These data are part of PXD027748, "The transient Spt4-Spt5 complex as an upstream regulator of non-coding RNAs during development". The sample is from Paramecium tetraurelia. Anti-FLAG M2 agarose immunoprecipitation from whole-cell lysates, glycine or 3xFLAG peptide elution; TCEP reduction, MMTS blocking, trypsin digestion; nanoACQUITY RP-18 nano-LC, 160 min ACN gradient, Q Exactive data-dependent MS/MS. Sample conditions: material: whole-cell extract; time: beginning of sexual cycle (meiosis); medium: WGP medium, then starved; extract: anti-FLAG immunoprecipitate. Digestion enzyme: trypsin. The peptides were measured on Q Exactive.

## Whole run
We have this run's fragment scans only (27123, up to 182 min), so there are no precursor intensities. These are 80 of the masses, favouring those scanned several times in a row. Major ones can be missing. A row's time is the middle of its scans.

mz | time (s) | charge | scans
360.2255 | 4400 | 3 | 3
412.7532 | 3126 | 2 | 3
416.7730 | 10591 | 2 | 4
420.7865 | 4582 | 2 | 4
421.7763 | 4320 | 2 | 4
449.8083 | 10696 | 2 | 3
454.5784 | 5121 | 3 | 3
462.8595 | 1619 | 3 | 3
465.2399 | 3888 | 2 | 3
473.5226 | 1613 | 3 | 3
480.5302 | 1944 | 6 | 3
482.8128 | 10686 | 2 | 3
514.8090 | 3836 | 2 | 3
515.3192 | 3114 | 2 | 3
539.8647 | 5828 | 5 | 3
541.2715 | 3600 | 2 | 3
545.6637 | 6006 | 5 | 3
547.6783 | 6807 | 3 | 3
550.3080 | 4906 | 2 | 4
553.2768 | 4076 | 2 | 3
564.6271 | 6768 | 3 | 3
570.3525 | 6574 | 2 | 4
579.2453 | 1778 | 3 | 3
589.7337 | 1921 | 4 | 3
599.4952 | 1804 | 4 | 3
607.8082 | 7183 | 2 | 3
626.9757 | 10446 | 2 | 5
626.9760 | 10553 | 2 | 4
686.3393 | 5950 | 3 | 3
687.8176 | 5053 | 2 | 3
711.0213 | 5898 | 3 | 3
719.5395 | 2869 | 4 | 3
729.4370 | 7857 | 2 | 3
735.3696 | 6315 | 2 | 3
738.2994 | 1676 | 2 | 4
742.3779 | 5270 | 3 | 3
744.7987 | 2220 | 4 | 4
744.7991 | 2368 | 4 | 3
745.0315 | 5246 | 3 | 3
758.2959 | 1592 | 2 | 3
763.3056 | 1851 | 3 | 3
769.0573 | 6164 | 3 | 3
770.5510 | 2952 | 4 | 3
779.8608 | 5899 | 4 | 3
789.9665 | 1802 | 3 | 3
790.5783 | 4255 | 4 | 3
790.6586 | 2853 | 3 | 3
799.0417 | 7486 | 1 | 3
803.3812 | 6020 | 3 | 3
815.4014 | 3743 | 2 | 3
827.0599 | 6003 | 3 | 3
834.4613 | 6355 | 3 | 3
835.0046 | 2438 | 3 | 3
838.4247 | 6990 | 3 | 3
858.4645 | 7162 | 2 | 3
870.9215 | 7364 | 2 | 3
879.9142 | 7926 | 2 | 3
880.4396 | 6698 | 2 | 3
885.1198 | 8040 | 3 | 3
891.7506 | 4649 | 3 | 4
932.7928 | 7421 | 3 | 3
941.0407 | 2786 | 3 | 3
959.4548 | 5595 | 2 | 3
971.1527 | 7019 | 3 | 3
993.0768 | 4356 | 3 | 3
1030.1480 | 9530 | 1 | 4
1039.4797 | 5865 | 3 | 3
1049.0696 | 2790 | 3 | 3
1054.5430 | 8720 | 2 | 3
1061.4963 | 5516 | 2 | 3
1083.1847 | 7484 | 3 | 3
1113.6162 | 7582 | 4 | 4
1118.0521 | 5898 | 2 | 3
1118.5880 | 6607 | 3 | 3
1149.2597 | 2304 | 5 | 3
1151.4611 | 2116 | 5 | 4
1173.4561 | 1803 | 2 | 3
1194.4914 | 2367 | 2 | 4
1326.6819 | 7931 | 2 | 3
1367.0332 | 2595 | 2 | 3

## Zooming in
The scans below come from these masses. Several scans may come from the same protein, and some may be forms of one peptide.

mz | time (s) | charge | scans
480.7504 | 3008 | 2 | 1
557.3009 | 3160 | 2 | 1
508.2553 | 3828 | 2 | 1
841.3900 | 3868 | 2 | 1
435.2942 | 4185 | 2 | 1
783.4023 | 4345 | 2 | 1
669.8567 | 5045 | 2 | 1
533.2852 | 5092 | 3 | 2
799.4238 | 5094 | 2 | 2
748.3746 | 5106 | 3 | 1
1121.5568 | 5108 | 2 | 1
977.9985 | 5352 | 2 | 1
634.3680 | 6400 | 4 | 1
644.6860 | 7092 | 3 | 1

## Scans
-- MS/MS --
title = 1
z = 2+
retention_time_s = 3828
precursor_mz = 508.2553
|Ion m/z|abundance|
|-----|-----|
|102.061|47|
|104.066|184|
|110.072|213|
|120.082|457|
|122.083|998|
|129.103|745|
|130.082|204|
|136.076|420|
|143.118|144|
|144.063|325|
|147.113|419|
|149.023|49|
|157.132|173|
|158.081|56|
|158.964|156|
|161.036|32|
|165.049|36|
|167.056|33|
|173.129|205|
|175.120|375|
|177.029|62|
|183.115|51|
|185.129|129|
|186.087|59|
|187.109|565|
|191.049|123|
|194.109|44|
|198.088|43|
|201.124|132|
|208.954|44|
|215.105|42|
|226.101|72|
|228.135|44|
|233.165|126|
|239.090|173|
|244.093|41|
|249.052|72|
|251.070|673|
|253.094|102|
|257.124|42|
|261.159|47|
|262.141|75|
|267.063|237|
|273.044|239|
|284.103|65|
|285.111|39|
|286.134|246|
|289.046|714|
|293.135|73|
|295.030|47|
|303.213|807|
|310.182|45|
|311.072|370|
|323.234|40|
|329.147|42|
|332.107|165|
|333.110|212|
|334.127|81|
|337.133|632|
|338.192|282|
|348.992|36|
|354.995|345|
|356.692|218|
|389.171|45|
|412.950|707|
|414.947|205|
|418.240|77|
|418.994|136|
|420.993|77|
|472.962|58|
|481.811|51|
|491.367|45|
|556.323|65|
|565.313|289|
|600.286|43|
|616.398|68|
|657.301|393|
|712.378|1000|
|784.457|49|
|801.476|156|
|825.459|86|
Peptide: CSIFFDKR - 99%
Peaks accounted for: Imm-F 120.082; y1 175.120; b2 191.049; y2 303.213; y5 2+ 356.692; y3 418.240; y4 565.313; y5 712.378; y6 825.459

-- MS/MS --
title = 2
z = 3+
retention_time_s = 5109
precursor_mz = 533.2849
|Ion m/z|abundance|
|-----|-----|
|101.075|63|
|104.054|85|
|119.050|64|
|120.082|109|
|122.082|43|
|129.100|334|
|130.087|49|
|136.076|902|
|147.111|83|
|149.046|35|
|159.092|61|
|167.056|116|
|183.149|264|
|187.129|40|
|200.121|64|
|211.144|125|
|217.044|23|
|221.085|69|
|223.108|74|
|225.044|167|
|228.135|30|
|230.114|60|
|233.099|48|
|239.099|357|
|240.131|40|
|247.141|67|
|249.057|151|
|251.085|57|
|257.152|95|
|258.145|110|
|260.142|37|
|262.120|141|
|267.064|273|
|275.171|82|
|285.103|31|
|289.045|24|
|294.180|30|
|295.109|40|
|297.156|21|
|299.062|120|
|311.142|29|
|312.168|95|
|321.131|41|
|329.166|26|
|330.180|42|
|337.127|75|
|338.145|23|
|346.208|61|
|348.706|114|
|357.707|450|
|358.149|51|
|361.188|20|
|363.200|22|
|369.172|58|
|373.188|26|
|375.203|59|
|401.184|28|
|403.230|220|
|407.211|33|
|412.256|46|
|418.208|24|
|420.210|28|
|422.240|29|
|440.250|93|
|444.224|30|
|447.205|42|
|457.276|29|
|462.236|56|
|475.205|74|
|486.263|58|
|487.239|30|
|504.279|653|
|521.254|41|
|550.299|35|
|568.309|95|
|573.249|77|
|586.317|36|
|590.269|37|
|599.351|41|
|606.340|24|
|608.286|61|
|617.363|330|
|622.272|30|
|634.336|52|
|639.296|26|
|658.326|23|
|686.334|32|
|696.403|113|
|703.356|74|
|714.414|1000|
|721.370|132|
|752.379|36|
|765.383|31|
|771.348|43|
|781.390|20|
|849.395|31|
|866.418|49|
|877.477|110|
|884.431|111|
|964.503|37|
Peptide: MKFNISYPLTGAQK - 99%
Peaks accounted for: Imm-M 104.054; Imm-F 120.082; y1-NH3 130.087; Imm-Y 136.076; y1 147.111; internal PL-CO 183.149; internal PL 211.144; internal NI 228.135; internal TGA 230.114; y2-NH3 258.145; b2 260.142; internal FN 262.120; y2 275.171; y3 346.208; y7-H2O 2+ 348.706; y7 2+ 357.707; b6 2+ 361.188; internal FNI 375.203; y4 403.230; b3 407.211; internal PLTGA 440.250; internal FNIS 462.236; y5-H2O 486.263; y5 504.279; b4 521.254; internal PLTGAQ 568.309; y6-H2O 599.351; a5 606.340; y6 617.363; b5 634.336; y7-H2O 696.403; b6-H2O 703.356; y7 714.414; b6 721.370; b7-H2O 866.418; y8 877.477; b7 884.431; y9 964.503

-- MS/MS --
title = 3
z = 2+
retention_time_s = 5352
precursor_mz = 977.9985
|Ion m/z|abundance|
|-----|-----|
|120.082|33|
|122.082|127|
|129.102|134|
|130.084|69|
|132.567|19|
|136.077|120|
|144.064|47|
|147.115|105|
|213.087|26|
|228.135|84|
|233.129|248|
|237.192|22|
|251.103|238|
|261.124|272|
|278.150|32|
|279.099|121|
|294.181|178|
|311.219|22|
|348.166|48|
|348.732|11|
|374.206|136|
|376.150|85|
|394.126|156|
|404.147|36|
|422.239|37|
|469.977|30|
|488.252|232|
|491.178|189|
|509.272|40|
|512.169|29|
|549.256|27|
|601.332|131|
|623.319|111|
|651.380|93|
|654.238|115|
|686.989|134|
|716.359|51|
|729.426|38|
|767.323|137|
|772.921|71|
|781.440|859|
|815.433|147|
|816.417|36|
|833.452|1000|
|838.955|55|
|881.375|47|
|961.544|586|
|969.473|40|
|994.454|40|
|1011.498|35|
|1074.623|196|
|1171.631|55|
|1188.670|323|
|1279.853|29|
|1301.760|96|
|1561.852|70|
Peptide: DYDPYLNIKPINSQFK - 99%
Peaks accounted for: Imm-F 120.082; y1-H2O 129.102; y1-NH3 130.084; Imm-Y 136.077; y1 147.115; internal DP 213.087; internal LN 228.135; internal PY-CO 233.129; a2 251.103; internal PY 261.124; b2 279.099; y2 294.181; internal PYL 374.206; internal YDP 376.150; b3 394.126; y3 422.239; internal PYLN 488.252; b4 491.178; y4 509.272; internal PYLNI 601.332; y5 623.319; y11 2+ 651.380; b5 654.238; internal PYLNIK 729.426; b6 767.323; y13-NH3 2+ 772.921; y13 2+ 781.440; y7-H2O 815.433; y7-NH3 816.417; y7 833.452; y14 2+ 838.955; b7 881.375; y8 961.544; precursor-NH3 2+ 969.473; b8 994.454; y9 1074.623; y10-NH3 1171.631; y10 1188.670; y11 1301.760; y13 1561.852

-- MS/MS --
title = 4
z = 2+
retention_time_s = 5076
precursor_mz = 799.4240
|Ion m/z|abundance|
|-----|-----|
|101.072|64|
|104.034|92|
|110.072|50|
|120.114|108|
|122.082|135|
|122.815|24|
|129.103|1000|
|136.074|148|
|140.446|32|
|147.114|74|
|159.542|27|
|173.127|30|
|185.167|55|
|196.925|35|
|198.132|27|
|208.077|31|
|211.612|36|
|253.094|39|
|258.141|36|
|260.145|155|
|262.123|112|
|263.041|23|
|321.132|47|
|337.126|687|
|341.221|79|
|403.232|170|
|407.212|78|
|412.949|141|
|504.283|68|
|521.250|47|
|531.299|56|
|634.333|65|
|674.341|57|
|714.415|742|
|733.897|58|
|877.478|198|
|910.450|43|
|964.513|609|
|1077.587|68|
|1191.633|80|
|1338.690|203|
Same neutral mass as scan 2, at another charge. The peaks in common include scan 2's b4, b5, y1, y4, y5, y7, y8 and y9.
Peptide: MKFNISYPLTGAQK - 99%
Peaks accounted for: Imm-Q 101.072; y1-H2O 129.103; Imm-Y 136.074; y1 147.114; y2-NH3 258.141; b2 260.145; y4 403.232; b3 407.212; y5 504.283; b4 521.250; b5 634.333; y7 714.415; y13 2+ 733.897; y8 877.478; y9 964.513; y10 1077.587; y11 1191.633; y12 1338.690

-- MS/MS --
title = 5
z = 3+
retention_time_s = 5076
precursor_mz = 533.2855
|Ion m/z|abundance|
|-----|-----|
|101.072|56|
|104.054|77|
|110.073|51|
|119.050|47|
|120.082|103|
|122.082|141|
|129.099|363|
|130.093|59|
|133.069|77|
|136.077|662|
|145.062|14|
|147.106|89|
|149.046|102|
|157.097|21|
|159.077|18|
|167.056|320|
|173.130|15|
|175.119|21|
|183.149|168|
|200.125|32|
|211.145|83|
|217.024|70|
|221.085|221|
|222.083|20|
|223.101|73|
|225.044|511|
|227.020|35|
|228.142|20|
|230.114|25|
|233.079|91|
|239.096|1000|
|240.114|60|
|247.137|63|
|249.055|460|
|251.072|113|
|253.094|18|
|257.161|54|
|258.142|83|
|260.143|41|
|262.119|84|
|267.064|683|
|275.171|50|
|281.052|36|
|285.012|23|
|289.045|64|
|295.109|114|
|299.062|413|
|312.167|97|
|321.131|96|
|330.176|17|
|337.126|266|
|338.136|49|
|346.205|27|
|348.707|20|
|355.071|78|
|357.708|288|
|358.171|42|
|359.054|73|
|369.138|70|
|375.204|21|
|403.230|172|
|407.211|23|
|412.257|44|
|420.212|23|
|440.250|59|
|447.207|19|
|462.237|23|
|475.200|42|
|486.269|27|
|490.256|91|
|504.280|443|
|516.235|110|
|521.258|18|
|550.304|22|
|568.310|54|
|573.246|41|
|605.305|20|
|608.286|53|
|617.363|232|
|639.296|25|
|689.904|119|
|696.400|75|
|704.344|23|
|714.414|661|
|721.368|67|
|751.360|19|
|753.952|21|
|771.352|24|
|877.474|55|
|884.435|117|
Same neutral mass as scan 4, in a different charge state and at about the same time. The peaks in common include that scan's b2, b3, b4, y4, y5, y7 and y8.
Peptide: MKFNISYPLTGAQK - 98%
Peaks accounted for: Imm-Q 101.072; Imm-M 104.054; Imm-F 120.082; Imm-Y 136.077; internal TGA 230.114; y2-H2O 257.161; y2-NH3 258.142; b2 260.143; y2 275.171; y3 346.205; y7-H2O 2+ 348.707; y7 2+ 357.708; internal TGAQ 358.171; internal FNI 375.204; y4 403.230; b3 407.211; internal PLTGA 440.250; internal FNIS 462.237; y5-H2O 486.269; y5 504.280; b4 521.258; internal PLTGAQ 568.310; y6 617.363; y7-H2O 696.400; b6-NH3 704.344; y7 714.414; b6 721.368; y8 877.474; b7 884.435

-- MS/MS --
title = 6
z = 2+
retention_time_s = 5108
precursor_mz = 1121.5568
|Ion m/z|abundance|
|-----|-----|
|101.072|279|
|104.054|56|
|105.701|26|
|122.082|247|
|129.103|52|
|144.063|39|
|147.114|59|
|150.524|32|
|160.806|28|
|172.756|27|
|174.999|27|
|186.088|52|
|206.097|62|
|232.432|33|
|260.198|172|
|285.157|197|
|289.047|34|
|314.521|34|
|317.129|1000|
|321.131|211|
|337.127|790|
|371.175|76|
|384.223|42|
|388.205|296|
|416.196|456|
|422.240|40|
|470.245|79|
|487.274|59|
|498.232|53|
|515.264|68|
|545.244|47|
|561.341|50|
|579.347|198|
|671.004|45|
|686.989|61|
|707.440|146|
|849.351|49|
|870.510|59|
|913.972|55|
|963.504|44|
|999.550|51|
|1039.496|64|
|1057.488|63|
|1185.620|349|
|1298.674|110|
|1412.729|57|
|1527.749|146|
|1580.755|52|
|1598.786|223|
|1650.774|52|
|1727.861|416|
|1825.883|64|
Peptide: MGQVVEADNLGEEYKGYVLK - 99%
Peaks accounted for: Imm-Q 101.072; Imm-M 104.054; y1-H2O 129.103; y1 147.114; internal GQ 186.088; y2 260.198; internal GQV 285.157; b3 317.129; internal GQVV 384.223; b4 416.196; b5-NH3 498.232; b5 515.264; y5 579.347; y6 707.440; y7 870.510; y16 2+ 913.972; y17 2+ 963.504; y8 999.550; b10-H2O 1039.496; b10 1057.488; y10 1185.620; y11 1298.674; y12 1412.729; y13 1527.749; y14 1598.786; y15 1727.861

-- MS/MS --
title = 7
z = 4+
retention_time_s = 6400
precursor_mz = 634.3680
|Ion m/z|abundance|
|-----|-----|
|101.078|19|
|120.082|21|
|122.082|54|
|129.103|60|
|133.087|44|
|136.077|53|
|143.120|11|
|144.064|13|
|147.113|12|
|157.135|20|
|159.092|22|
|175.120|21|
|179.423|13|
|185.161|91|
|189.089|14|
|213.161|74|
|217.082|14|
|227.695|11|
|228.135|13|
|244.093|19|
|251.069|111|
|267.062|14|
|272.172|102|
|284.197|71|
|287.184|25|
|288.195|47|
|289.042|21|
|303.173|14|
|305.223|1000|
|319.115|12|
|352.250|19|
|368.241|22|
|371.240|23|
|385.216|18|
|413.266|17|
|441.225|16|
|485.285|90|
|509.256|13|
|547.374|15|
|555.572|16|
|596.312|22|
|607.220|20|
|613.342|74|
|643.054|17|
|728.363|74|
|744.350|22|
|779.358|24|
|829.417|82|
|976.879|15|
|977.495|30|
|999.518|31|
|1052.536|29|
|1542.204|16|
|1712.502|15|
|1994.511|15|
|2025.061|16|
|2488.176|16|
Peptide: VLALQVVKKGANEIAGLTDQNVPR picked at isotope +1 - 90%
Peaks accounted for: y1 175.120; b2 213.161; y2 272.172; b3 284.197; y3 371.240; y4 485.285; y5-NH3 596.312; y5 613.342; y6 728.363; y7 829.417; y9 999.518; y10-H2O 1052.536

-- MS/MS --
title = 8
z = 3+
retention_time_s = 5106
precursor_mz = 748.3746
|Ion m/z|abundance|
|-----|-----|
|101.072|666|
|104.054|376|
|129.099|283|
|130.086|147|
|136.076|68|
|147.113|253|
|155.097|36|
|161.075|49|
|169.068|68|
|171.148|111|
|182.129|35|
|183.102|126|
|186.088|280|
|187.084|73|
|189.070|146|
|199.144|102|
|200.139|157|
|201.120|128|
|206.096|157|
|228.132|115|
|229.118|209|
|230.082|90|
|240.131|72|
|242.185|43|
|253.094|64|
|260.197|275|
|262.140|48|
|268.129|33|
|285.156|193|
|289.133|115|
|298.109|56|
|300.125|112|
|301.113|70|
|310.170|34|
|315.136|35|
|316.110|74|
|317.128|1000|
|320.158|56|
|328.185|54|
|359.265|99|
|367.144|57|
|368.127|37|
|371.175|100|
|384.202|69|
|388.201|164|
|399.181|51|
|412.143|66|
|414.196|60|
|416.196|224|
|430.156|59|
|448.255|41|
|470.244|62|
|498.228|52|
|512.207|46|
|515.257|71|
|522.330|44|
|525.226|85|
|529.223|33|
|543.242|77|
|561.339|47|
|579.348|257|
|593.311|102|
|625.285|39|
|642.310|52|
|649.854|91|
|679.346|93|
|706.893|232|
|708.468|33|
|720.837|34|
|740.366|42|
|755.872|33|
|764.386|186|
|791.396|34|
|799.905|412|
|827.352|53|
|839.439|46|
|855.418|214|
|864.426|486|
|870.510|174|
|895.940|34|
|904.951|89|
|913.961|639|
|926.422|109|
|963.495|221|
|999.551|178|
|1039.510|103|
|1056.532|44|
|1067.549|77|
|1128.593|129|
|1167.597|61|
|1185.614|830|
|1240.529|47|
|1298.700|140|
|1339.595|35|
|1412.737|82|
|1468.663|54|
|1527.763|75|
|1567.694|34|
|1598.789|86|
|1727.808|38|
Peptide: MGQVVEADNLGEEYKGYVLK picked at isotope +1 - 99%
Peaks accounted for: Imm-Q 101.072; Imm-M 104.054; y1-NH3 130.086; Imm-Y 136.076; y1 147.113; a2 161.075; internal VV-CO 171.148; internal GQ 186.088; b2 189.070; internal VV 199.144; internal QV-CO 200.139; internal QV 228.132; internal VE 229.118; y2-H2O 242.185; y2 260.197; internal GQV 285.156; a3 289.133; internal ADN 301.113; b3 317.128; internal GYV 320.158; internal VVE 328.185; y3 359.265; a4 388.201; internal ADNL 414.196; b4 416.196; internal EADN 430.156; internal KGYV 448.255; y4 522.330; y5 579.348; y10 2+ 593.311; y11 2+ 649.854; y13-NH3 2+ 755.872; y13 2+ 764.386; y14-NH3 2+ 791.396; y14 2+ 799.905; y15-H2O 2+ 855.418; y15 2+ 864.426; y7 870.510; y16-H2O 2+ 904.951; y16 2+ 913.961; y17 2+ 963.495; y8 999.551; y9 1128.593; y10-H2O 1167.597; y10 1185.614; y11 1298.700; y12 1412.737; y13 1527.763

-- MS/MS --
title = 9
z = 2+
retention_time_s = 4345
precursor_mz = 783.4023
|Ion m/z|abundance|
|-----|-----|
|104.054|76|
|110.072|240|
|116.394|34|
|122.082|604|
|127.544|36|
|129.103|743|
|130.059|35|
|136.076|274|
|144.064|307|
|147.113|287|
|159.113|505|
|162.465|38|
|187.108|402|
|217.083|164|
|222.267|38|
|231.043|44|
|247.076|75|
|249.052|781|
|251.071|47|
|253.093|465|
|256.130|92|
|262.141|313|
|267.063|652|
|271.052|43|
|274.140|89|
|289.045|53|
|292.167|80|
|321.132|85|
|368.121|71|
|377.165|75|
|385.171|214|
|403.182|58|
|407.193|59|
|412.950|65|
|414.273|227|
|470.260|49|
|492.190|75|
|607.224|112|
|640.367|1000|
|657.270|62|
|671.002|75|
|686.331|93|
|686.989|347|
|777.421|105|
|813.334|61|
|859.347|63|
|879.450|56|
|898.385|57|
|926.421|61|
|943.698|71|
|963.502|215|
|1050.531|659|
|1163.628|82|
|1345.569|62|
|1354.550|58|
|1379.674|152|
Peptide: SVSEISWHPEGPIK - 99%
Peaks accounted for: Imm-H 110.072; y1-H2O 129.103; y1 147.113; a2 159.113; b2 187.108; internal SE 217.083; b3-H2O 256.130; b3 274.140; b4-H2O 385.171; b4 403.182; y4 414.273; y6 640.367; y7 777.421; b8 926.421; y8 963.502; y9 1050.531; y10 1163.628; y12 1379.674

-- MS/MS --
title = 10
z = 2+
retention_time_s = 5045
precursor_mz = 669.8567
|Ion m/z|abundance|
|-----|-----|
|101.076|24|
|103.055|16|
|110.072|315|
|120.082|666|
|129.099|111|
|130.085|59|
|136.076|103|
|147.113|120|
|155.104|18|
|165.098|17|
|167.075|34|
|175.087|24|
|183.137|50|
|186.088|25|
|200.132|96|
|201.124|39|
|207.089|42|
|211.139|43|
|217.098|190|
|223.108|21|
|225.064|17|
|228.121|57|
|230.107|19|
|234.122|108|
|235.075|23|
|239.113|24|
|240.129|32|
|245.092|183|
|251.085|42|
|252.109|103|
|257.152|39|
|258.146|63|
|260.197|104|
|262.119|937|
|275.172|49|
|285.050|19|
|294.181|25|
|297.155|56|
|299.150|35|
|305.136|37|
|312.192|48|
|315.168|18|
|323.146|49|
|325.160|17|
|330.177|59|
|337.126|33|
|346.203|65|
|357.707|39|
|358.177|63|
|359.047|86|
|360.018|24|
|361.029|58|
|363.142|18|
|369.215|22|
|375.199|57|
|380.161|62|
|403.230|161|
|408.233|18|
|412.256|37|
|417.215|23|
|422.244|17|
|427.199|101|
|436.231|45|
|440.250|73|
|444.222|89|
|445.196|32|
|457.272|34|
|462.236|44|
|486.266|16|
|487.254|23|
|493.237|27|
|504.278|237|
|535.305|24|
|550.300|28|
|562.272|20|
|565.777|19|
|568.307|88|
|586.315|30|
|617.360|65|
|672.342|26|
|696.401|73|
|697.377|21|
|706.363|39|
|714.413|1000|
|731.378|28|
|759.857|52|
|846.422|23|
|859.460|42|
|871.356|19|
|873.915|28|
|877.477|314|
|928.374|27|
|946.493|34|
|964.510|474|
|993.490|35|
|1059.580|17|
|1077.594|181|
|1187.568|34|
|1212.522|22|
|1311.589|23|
Against scan 2, the neutral mass is about 259.13 Da lighter. Recurring here: scan 2's y2, y4, y5, y6, y7, y7 2+, y8 and y9. Moved by the same mass: that scan's b4 to 262.119 (b2 here), b5 to 375.199 (b3 here), b6 to 462.236 (b4 here).
Peptide: FNISYPLTGAQK - 99%
Peaks accounted for: Imm-F 120.082; y1-NH3 130.085; Imm-Y 136.076; y1 147.113; internal IS 201.124; a2 234.122; b2-NH3 245.092; y2-NH3 258.146; b2 262.119; y2 275.172; internal PLT-H2O 294.181; internal NIS-H2O 297.155; internal PLT 312.192; internal NIS 315.168; y7 2+ 357.707; b3-NH3 358.177; internal PLTG 369.215; b3 375.199; y4 403.230; internal PLTGA 440.250; b4-H2O 444.222; b4 462.236; y5-H2O 486.266; y5-NH3 487.254; y5 504.278; internal PLTGAQ 568.307; y6 617.360; y7-H2O 696.401; y7 714.413; y8-H2O 859.460; y8 877.477; y9-H2O 946.493; y9 964.510; y10-H2O 1059.580; y10 1077.594
Likely interfering peptide: HNAIVGNIGHFDNEIDIK/3 at m/z 669.34, with b2 252.109; y2 260.197; b3 323.146; b4 436.231; b7 706.363; y7 846.422; y8 993.490; y10 1187.568

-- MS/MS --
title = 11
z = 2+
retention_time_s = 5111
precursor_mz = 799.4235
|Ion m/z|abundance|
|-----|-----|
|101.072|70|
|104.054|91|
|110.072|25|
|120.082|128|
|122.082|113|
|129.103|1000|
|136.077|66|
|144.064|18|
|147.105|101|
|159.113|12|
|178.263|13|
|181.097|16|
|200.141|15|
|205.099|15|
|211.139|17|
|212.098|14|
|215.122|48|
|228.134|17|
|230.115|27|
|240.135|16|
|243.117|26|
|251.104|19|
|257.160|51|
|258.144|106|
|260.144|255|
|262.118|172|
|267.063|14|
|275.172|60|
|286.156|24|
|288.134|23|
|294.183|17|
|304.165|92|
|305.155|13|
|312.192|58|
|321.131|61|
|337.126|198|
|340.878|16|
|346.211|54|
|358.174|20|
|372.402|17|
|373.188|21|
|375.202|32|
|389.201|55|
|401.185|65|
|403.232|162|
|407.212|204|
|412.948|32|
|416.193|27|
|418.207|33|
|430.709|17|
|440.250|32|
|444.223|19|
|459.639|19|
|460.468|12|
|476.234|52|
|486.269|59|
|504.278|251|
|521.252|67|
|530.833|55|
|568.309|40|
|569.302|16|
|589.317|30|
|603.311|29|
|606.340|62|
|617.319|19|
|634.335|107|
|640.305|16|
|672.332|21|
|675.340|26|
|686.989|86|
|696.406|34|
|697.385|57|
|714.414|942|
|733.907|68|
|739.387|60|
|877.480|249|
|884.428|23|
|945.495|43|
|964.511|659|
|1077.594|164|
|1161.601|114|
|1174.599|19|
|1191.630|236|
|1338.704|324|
Same neutral mass as scan 2, in a different charge state and at about the same time. Recurring here: that scan's b7, y2, y3, y4, y5, y7, y8 and y9.
Peptide: MKFNISYPLTGAQK - 99%
Peaks accounted for: Imm-Q 101.072; Imm-M 104.054; Imm-F 120.082; y1-H2O 129.103; Imm-Y 136.077; internal NI-CO 200.141; internal NI 228.134; internal TGA 230.115; b2-NH3 243.117; internal SY 251.104; y2-H2O 257.160; y2-NH3 258.144; b2 260.144; internal FN 262.118; y2 275.172; internal PLT-H2O 294.183; internal PLT 312.192; y3 346.211; internal TGAQ 358.174; internal FNI 375.202; b3-H2O 389.201; y4 403.232; b3 407.212; internal PLTGA 440.250; y5-H2O 486.269; y5 504.278; b4 521.252; internal PLTGAQ 568.309; b10-H2O 2+ 589.317; a5 606.340; b5-NH3 617.319; b5 634.335; y7-H2O 696.406; y7-NH3 697.385; y7 714.414; y13 2+ 733.907; y8 877.480; b7 884.428; y9 964.511; y10 1077.594; y11-NH3 1174.599; y11 1191.630; y12 1338.704

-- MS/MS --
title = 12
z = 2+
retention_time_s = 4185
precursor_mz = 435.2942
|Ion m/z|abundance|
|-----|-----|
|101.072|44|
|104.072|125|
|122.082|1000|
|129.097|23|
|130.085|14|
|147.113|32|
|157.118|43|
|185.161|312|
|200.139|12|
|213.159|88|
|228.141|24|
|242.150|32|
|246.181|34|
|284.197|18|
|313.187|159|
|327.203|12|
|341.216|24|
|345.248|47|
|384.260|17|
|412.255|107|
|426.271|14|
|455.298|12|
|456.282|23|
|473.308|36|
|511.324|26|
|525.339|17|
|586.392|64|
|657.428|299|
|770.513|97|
Peptide: VLALQVVK - 99%
Peaks accounted for: Imm-Q 101.072; y1-NH3 130.085; y1 147.113; b2 213.159; y2 246.181; b3 284.197; internal ALQ 313.187; internal QVV 327.203; internal LQV 341.216; y3 345.248; internal ALQV 412.255; internal LALQ 426.271; y4-H2O 455.298; y4-NH3 456.282; y4 473.308; b5 525.339; y5 586.392; y6 657.428; y7 770.513

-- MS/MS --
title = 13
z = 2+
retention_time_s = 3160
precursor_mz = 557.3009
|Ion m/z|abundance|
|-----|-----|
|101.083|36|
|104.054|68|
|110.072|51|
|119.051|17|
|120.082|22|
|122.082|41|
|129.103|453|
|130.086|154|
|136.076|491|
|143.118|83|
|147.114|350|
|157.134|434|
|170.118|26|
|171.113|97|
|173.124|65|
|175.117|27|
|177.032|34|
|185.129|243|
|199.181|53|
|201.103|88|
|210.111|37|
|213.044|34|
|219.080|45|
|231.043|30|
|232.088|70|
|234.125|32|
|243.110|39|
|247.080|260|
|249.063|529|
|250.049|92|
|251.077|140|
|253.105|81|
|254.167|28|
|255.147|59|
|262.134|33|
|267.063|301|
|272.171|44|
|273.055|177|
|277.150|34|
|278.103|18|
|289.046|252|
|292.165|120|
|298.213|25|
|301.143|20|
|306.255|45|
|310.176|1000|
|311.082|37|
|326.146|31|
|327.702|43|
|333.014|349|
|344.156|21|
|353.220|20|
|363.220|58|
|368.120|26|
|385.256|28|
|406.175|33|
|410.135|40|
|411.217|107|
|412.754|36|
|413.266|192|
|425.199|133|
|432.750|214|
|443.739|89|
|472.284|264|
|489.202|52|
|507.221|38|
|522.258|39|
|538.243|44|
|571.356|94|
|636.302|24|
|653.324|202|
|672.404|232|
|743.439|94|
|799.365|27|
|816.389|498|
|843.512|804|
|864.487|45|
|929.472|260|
Peptide: ALIYNQTYK - 99%
Peaks accounted for: y1-H2O 129.103; y1-NH3 130.086; Imm-Y 136.076; y1 147.114; a2 157.134; b2 185.129; y2-H2O 292.165; b3 298.213; y2 310.176; internal NQT-H2O 326.146; internal NQT 344.156; internal YNQ 406.175; internal YNQT 507.221; y4-NH3 522.258; y5-NH3 636.302; y5 653.324; y6-NH3 799.365; y6 816.389; y7 929.472

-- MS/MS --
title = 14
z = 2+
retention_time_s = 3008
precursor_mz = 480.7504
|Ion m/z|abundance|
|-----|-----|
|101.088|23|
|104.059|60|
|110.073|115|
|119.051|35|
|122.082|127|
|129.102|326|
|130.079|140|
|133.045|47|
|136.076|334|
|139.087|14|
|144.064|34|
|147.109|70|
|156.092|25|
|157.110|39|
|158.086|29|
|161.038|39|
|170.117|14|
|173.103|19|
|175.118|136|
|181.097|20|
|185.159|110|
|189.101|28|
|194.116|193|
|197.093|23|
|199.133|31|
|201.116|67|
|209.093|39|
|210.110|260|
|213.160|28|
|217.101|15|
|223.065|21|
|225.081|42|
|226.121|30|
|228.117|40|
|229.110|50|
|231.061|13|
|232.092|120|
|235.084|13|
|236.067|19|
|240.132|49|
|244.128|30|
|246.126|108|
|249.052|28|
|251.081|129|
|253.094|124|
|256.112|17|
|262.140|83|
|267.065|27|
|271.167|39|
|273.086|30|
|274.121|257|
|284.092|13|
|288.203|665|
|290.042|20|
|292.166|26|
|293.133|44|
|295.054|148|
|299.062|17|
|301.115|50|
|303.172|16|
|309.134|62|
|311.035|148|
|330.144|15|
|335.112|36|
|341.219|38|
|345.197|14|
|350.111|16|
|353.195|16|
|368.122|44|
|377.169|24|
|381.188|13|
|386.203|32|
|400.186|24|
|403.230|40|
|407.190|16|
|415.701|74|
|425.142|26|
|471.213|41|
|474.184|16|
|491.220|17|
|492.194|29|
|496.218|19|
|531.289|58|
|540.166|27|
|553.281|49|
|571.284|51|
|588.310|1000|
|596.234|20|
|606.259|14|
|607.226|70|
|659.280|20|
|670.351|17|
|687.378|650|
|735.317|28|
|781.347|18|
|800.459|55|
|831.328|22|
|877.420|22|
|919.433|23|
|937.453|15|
Peptide: GCIVGQDIR - 99%
Peaks accounted for: a2 133.045; y1-H2O 157.110; b2 161.038; y1 175.118; internal IV 213.160; internal CI 217.101; a3 246.126; b3-H2O 256.112; b3 274.121; y2 288.203; internal GQD 301.115; y3-NH3 386.203; y3 403.230; y4 531.289; y5-NH3 571.284; y5 588.310; y6-NH3 670.351; y6 687.378; y7 800.459

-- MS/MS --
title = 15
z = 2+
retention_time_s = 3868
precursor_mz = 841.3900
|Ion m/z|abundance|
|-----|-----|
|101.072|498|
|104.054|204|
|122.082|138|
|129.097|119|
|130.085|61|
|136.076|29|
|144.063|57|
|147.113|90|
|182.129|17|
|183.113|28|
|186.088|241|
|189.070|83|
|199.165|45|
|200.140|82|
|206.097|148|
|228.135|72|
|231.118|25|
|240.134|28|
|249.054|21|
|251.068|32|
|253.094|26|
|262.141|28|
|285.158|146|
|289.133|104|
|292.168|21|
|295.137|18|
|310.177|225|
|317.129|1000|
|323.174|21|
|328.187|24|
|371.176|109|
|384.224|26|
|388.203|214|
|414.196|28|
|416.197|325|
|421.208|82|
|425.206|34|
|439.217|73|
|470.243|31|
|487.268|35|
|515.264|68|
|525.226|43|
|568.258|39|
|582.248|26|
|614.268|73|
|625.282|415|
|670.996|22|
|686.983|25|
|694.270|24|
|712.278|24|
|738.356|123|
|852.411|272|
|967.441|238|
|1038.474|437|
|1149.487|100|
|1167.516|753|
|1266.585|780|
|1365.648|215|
Compared with scan 6, this peptide measures about 560.33 Da lighter. Recurring here: that scan's b3, b4, b5 and y1. Shifted by that mass: scan 6's y7 to 310.177 (y2 here), y8 to 439.217 (y3 here), y10 to 625.282 (y5 here), y11 to 738.356 (y6 here), y12 to 852.411 (y7 here).
Peptide: MGQVVEADNLGEEYK - 99%
Peaks accounted for: Imm-Q 101.072; Imm-M 104.054; y1-NH3 130.085; Imm-Y 136.076; y1 147.113; internal GQ 186.088; b2 189.070; internal QV-CO 200.140; internal QV 228.135; internal GQV 285.158; a3 289.133; y2-H2O 292.168; y2 310.177; b3 317.129; internal VVE 328.187; internal GQVV 384.224; a4 388.203; internal ADNL 414.196; b4 416.197; y3-H2O 421.208; y3 439.217; a5 487.268; b5 515.264; y4 568.258; y5 625.282; y6 738.356; y7 852.411; y8 967.441; y9 1038.474; y10-H2O 1149.487; y10 1167.516; y11 1266.585; y12 1365.648

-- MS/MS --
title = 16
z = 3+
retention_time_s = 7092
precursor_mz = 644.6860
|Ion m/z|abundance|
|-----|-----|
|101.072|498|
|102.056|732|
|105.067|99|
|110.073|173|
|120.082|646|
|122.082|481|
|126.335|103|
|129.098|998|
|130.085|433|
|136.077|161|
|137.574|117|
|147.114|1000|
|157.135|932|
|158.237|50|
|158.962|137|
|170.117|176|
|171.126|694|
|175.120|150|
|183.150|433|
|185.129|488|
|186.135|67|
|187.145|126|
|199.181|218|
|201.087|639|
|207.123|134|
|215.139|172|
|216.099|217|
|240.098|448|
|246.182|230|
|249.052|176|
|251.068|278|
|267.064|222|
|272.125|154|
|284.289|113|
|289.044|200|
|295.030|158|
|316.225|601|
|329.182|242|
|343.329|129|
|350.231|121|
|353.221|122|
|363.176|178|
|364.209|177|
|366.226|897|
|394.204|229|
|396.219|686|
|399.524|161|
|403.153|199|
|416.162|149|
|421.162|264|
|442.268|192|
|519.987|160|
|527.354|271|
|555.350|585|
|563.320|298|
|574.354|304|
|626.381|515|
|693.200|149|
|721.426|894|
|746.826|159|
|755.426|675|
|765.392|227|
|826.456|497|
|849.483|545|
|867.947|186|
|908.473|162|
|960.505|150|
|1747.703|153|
Peptide: KAELIAEAEQQFSQIVK - 99%
Peaks accounted for: Imm-Q 101.072; Imm-E 102.056; Imm-F 120.082; y1-NH3 130.085; y1 147.114; y2 246.182; internal AEA 272.125; b3 329.182; b4 442.268; a5 527.354; b5 555.350; y5 574.354; b6 626.381; y6 721.426; b7 755.426; b8 826.456; y7 849.483; y8-NH3 960.505

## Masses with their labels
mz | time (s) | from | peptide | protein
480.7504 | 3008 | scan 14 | GCIVGQDIR | 40S ribosomal protein S6 (A0DEG1)
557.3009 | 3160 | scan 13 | ALIYNQTYK | F-box/LRR-repeat protein 15-like leucin rich repeat domain-containing protein (A0CUR2)
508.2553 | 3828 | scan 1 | CSIFFDKR | 40S ribosomal protein S6 (A0DEG1)
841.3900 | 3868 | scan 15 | MGQVVEADNLGEEYK | 40S ribosomal protein S6 (A0DEG1)
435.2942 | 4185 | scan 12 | VLALQVVK | 40S ribosomal protein S6 (A0DEG1)
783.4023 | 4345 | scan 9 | SVSEISWHPEGPIK | Uncharacterized protein (A0BH82)
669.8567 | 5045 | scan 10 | FNISYPLTGAQK | 40S ribosomal protein S6 (A0DEG1)
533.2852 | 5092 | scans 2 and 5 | MKFNISYPLTGAQK | 40S ribosomal protein S6 (A0DEG1)
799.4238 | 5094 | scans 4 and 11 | MKFNISYPLTGAQK | 40S ribosomal protein S6 (A0DEG1)
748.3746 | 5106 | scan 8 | MGQVVEADNLGEEYKGYVLK picked at isotope +1 | 40S ribosomal protein S6 (A0DEG1)
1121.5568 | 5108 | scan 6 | MGQVVEADNLGEEYKGYVLK | 40S ribosomal protein S6 (A0DEG1)
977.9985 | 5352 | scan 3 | DYDPYLNIKPINSQFK | F-box/LRR-repeat protein 15-like leucin rich repeat domain-containing protein (A0CUR2)
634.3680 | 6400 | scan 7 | VLALQVVKKGANEIAGLTDQNVPR picked at isotope +1 | 40S ribosomal protein S6 (A0DEG1)
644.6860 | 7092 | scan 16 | KAELIAEAEQQFSQIVK | Uncharacterized protein (A0BH82)

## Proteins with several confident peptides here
- Scans 1, 2, 4, 5, 6, 7, 8, 10, 11, 12, 14 and 15: 8 peptides of 40S ribosomal protein S6 (GSPATT00016254001, A0DEG1). These scans cover residues 1-14, 24-51 and 99-131 of its 298 residues.
- Scans 3 and 13: 2 peptides of F-box/LRR-repeat protein 15-like leucin rich repeat domain-containing protein (GSPATT00010730001, A0CUR2). These scans cover residues 127-151 of its 527 residues.
- Scans 9 and 16: 2 peptides of Uncharacterized protein (GSPATT00028934001, A0BH82). These scans cover residues 164-177 and 549-565 of its 682 residues.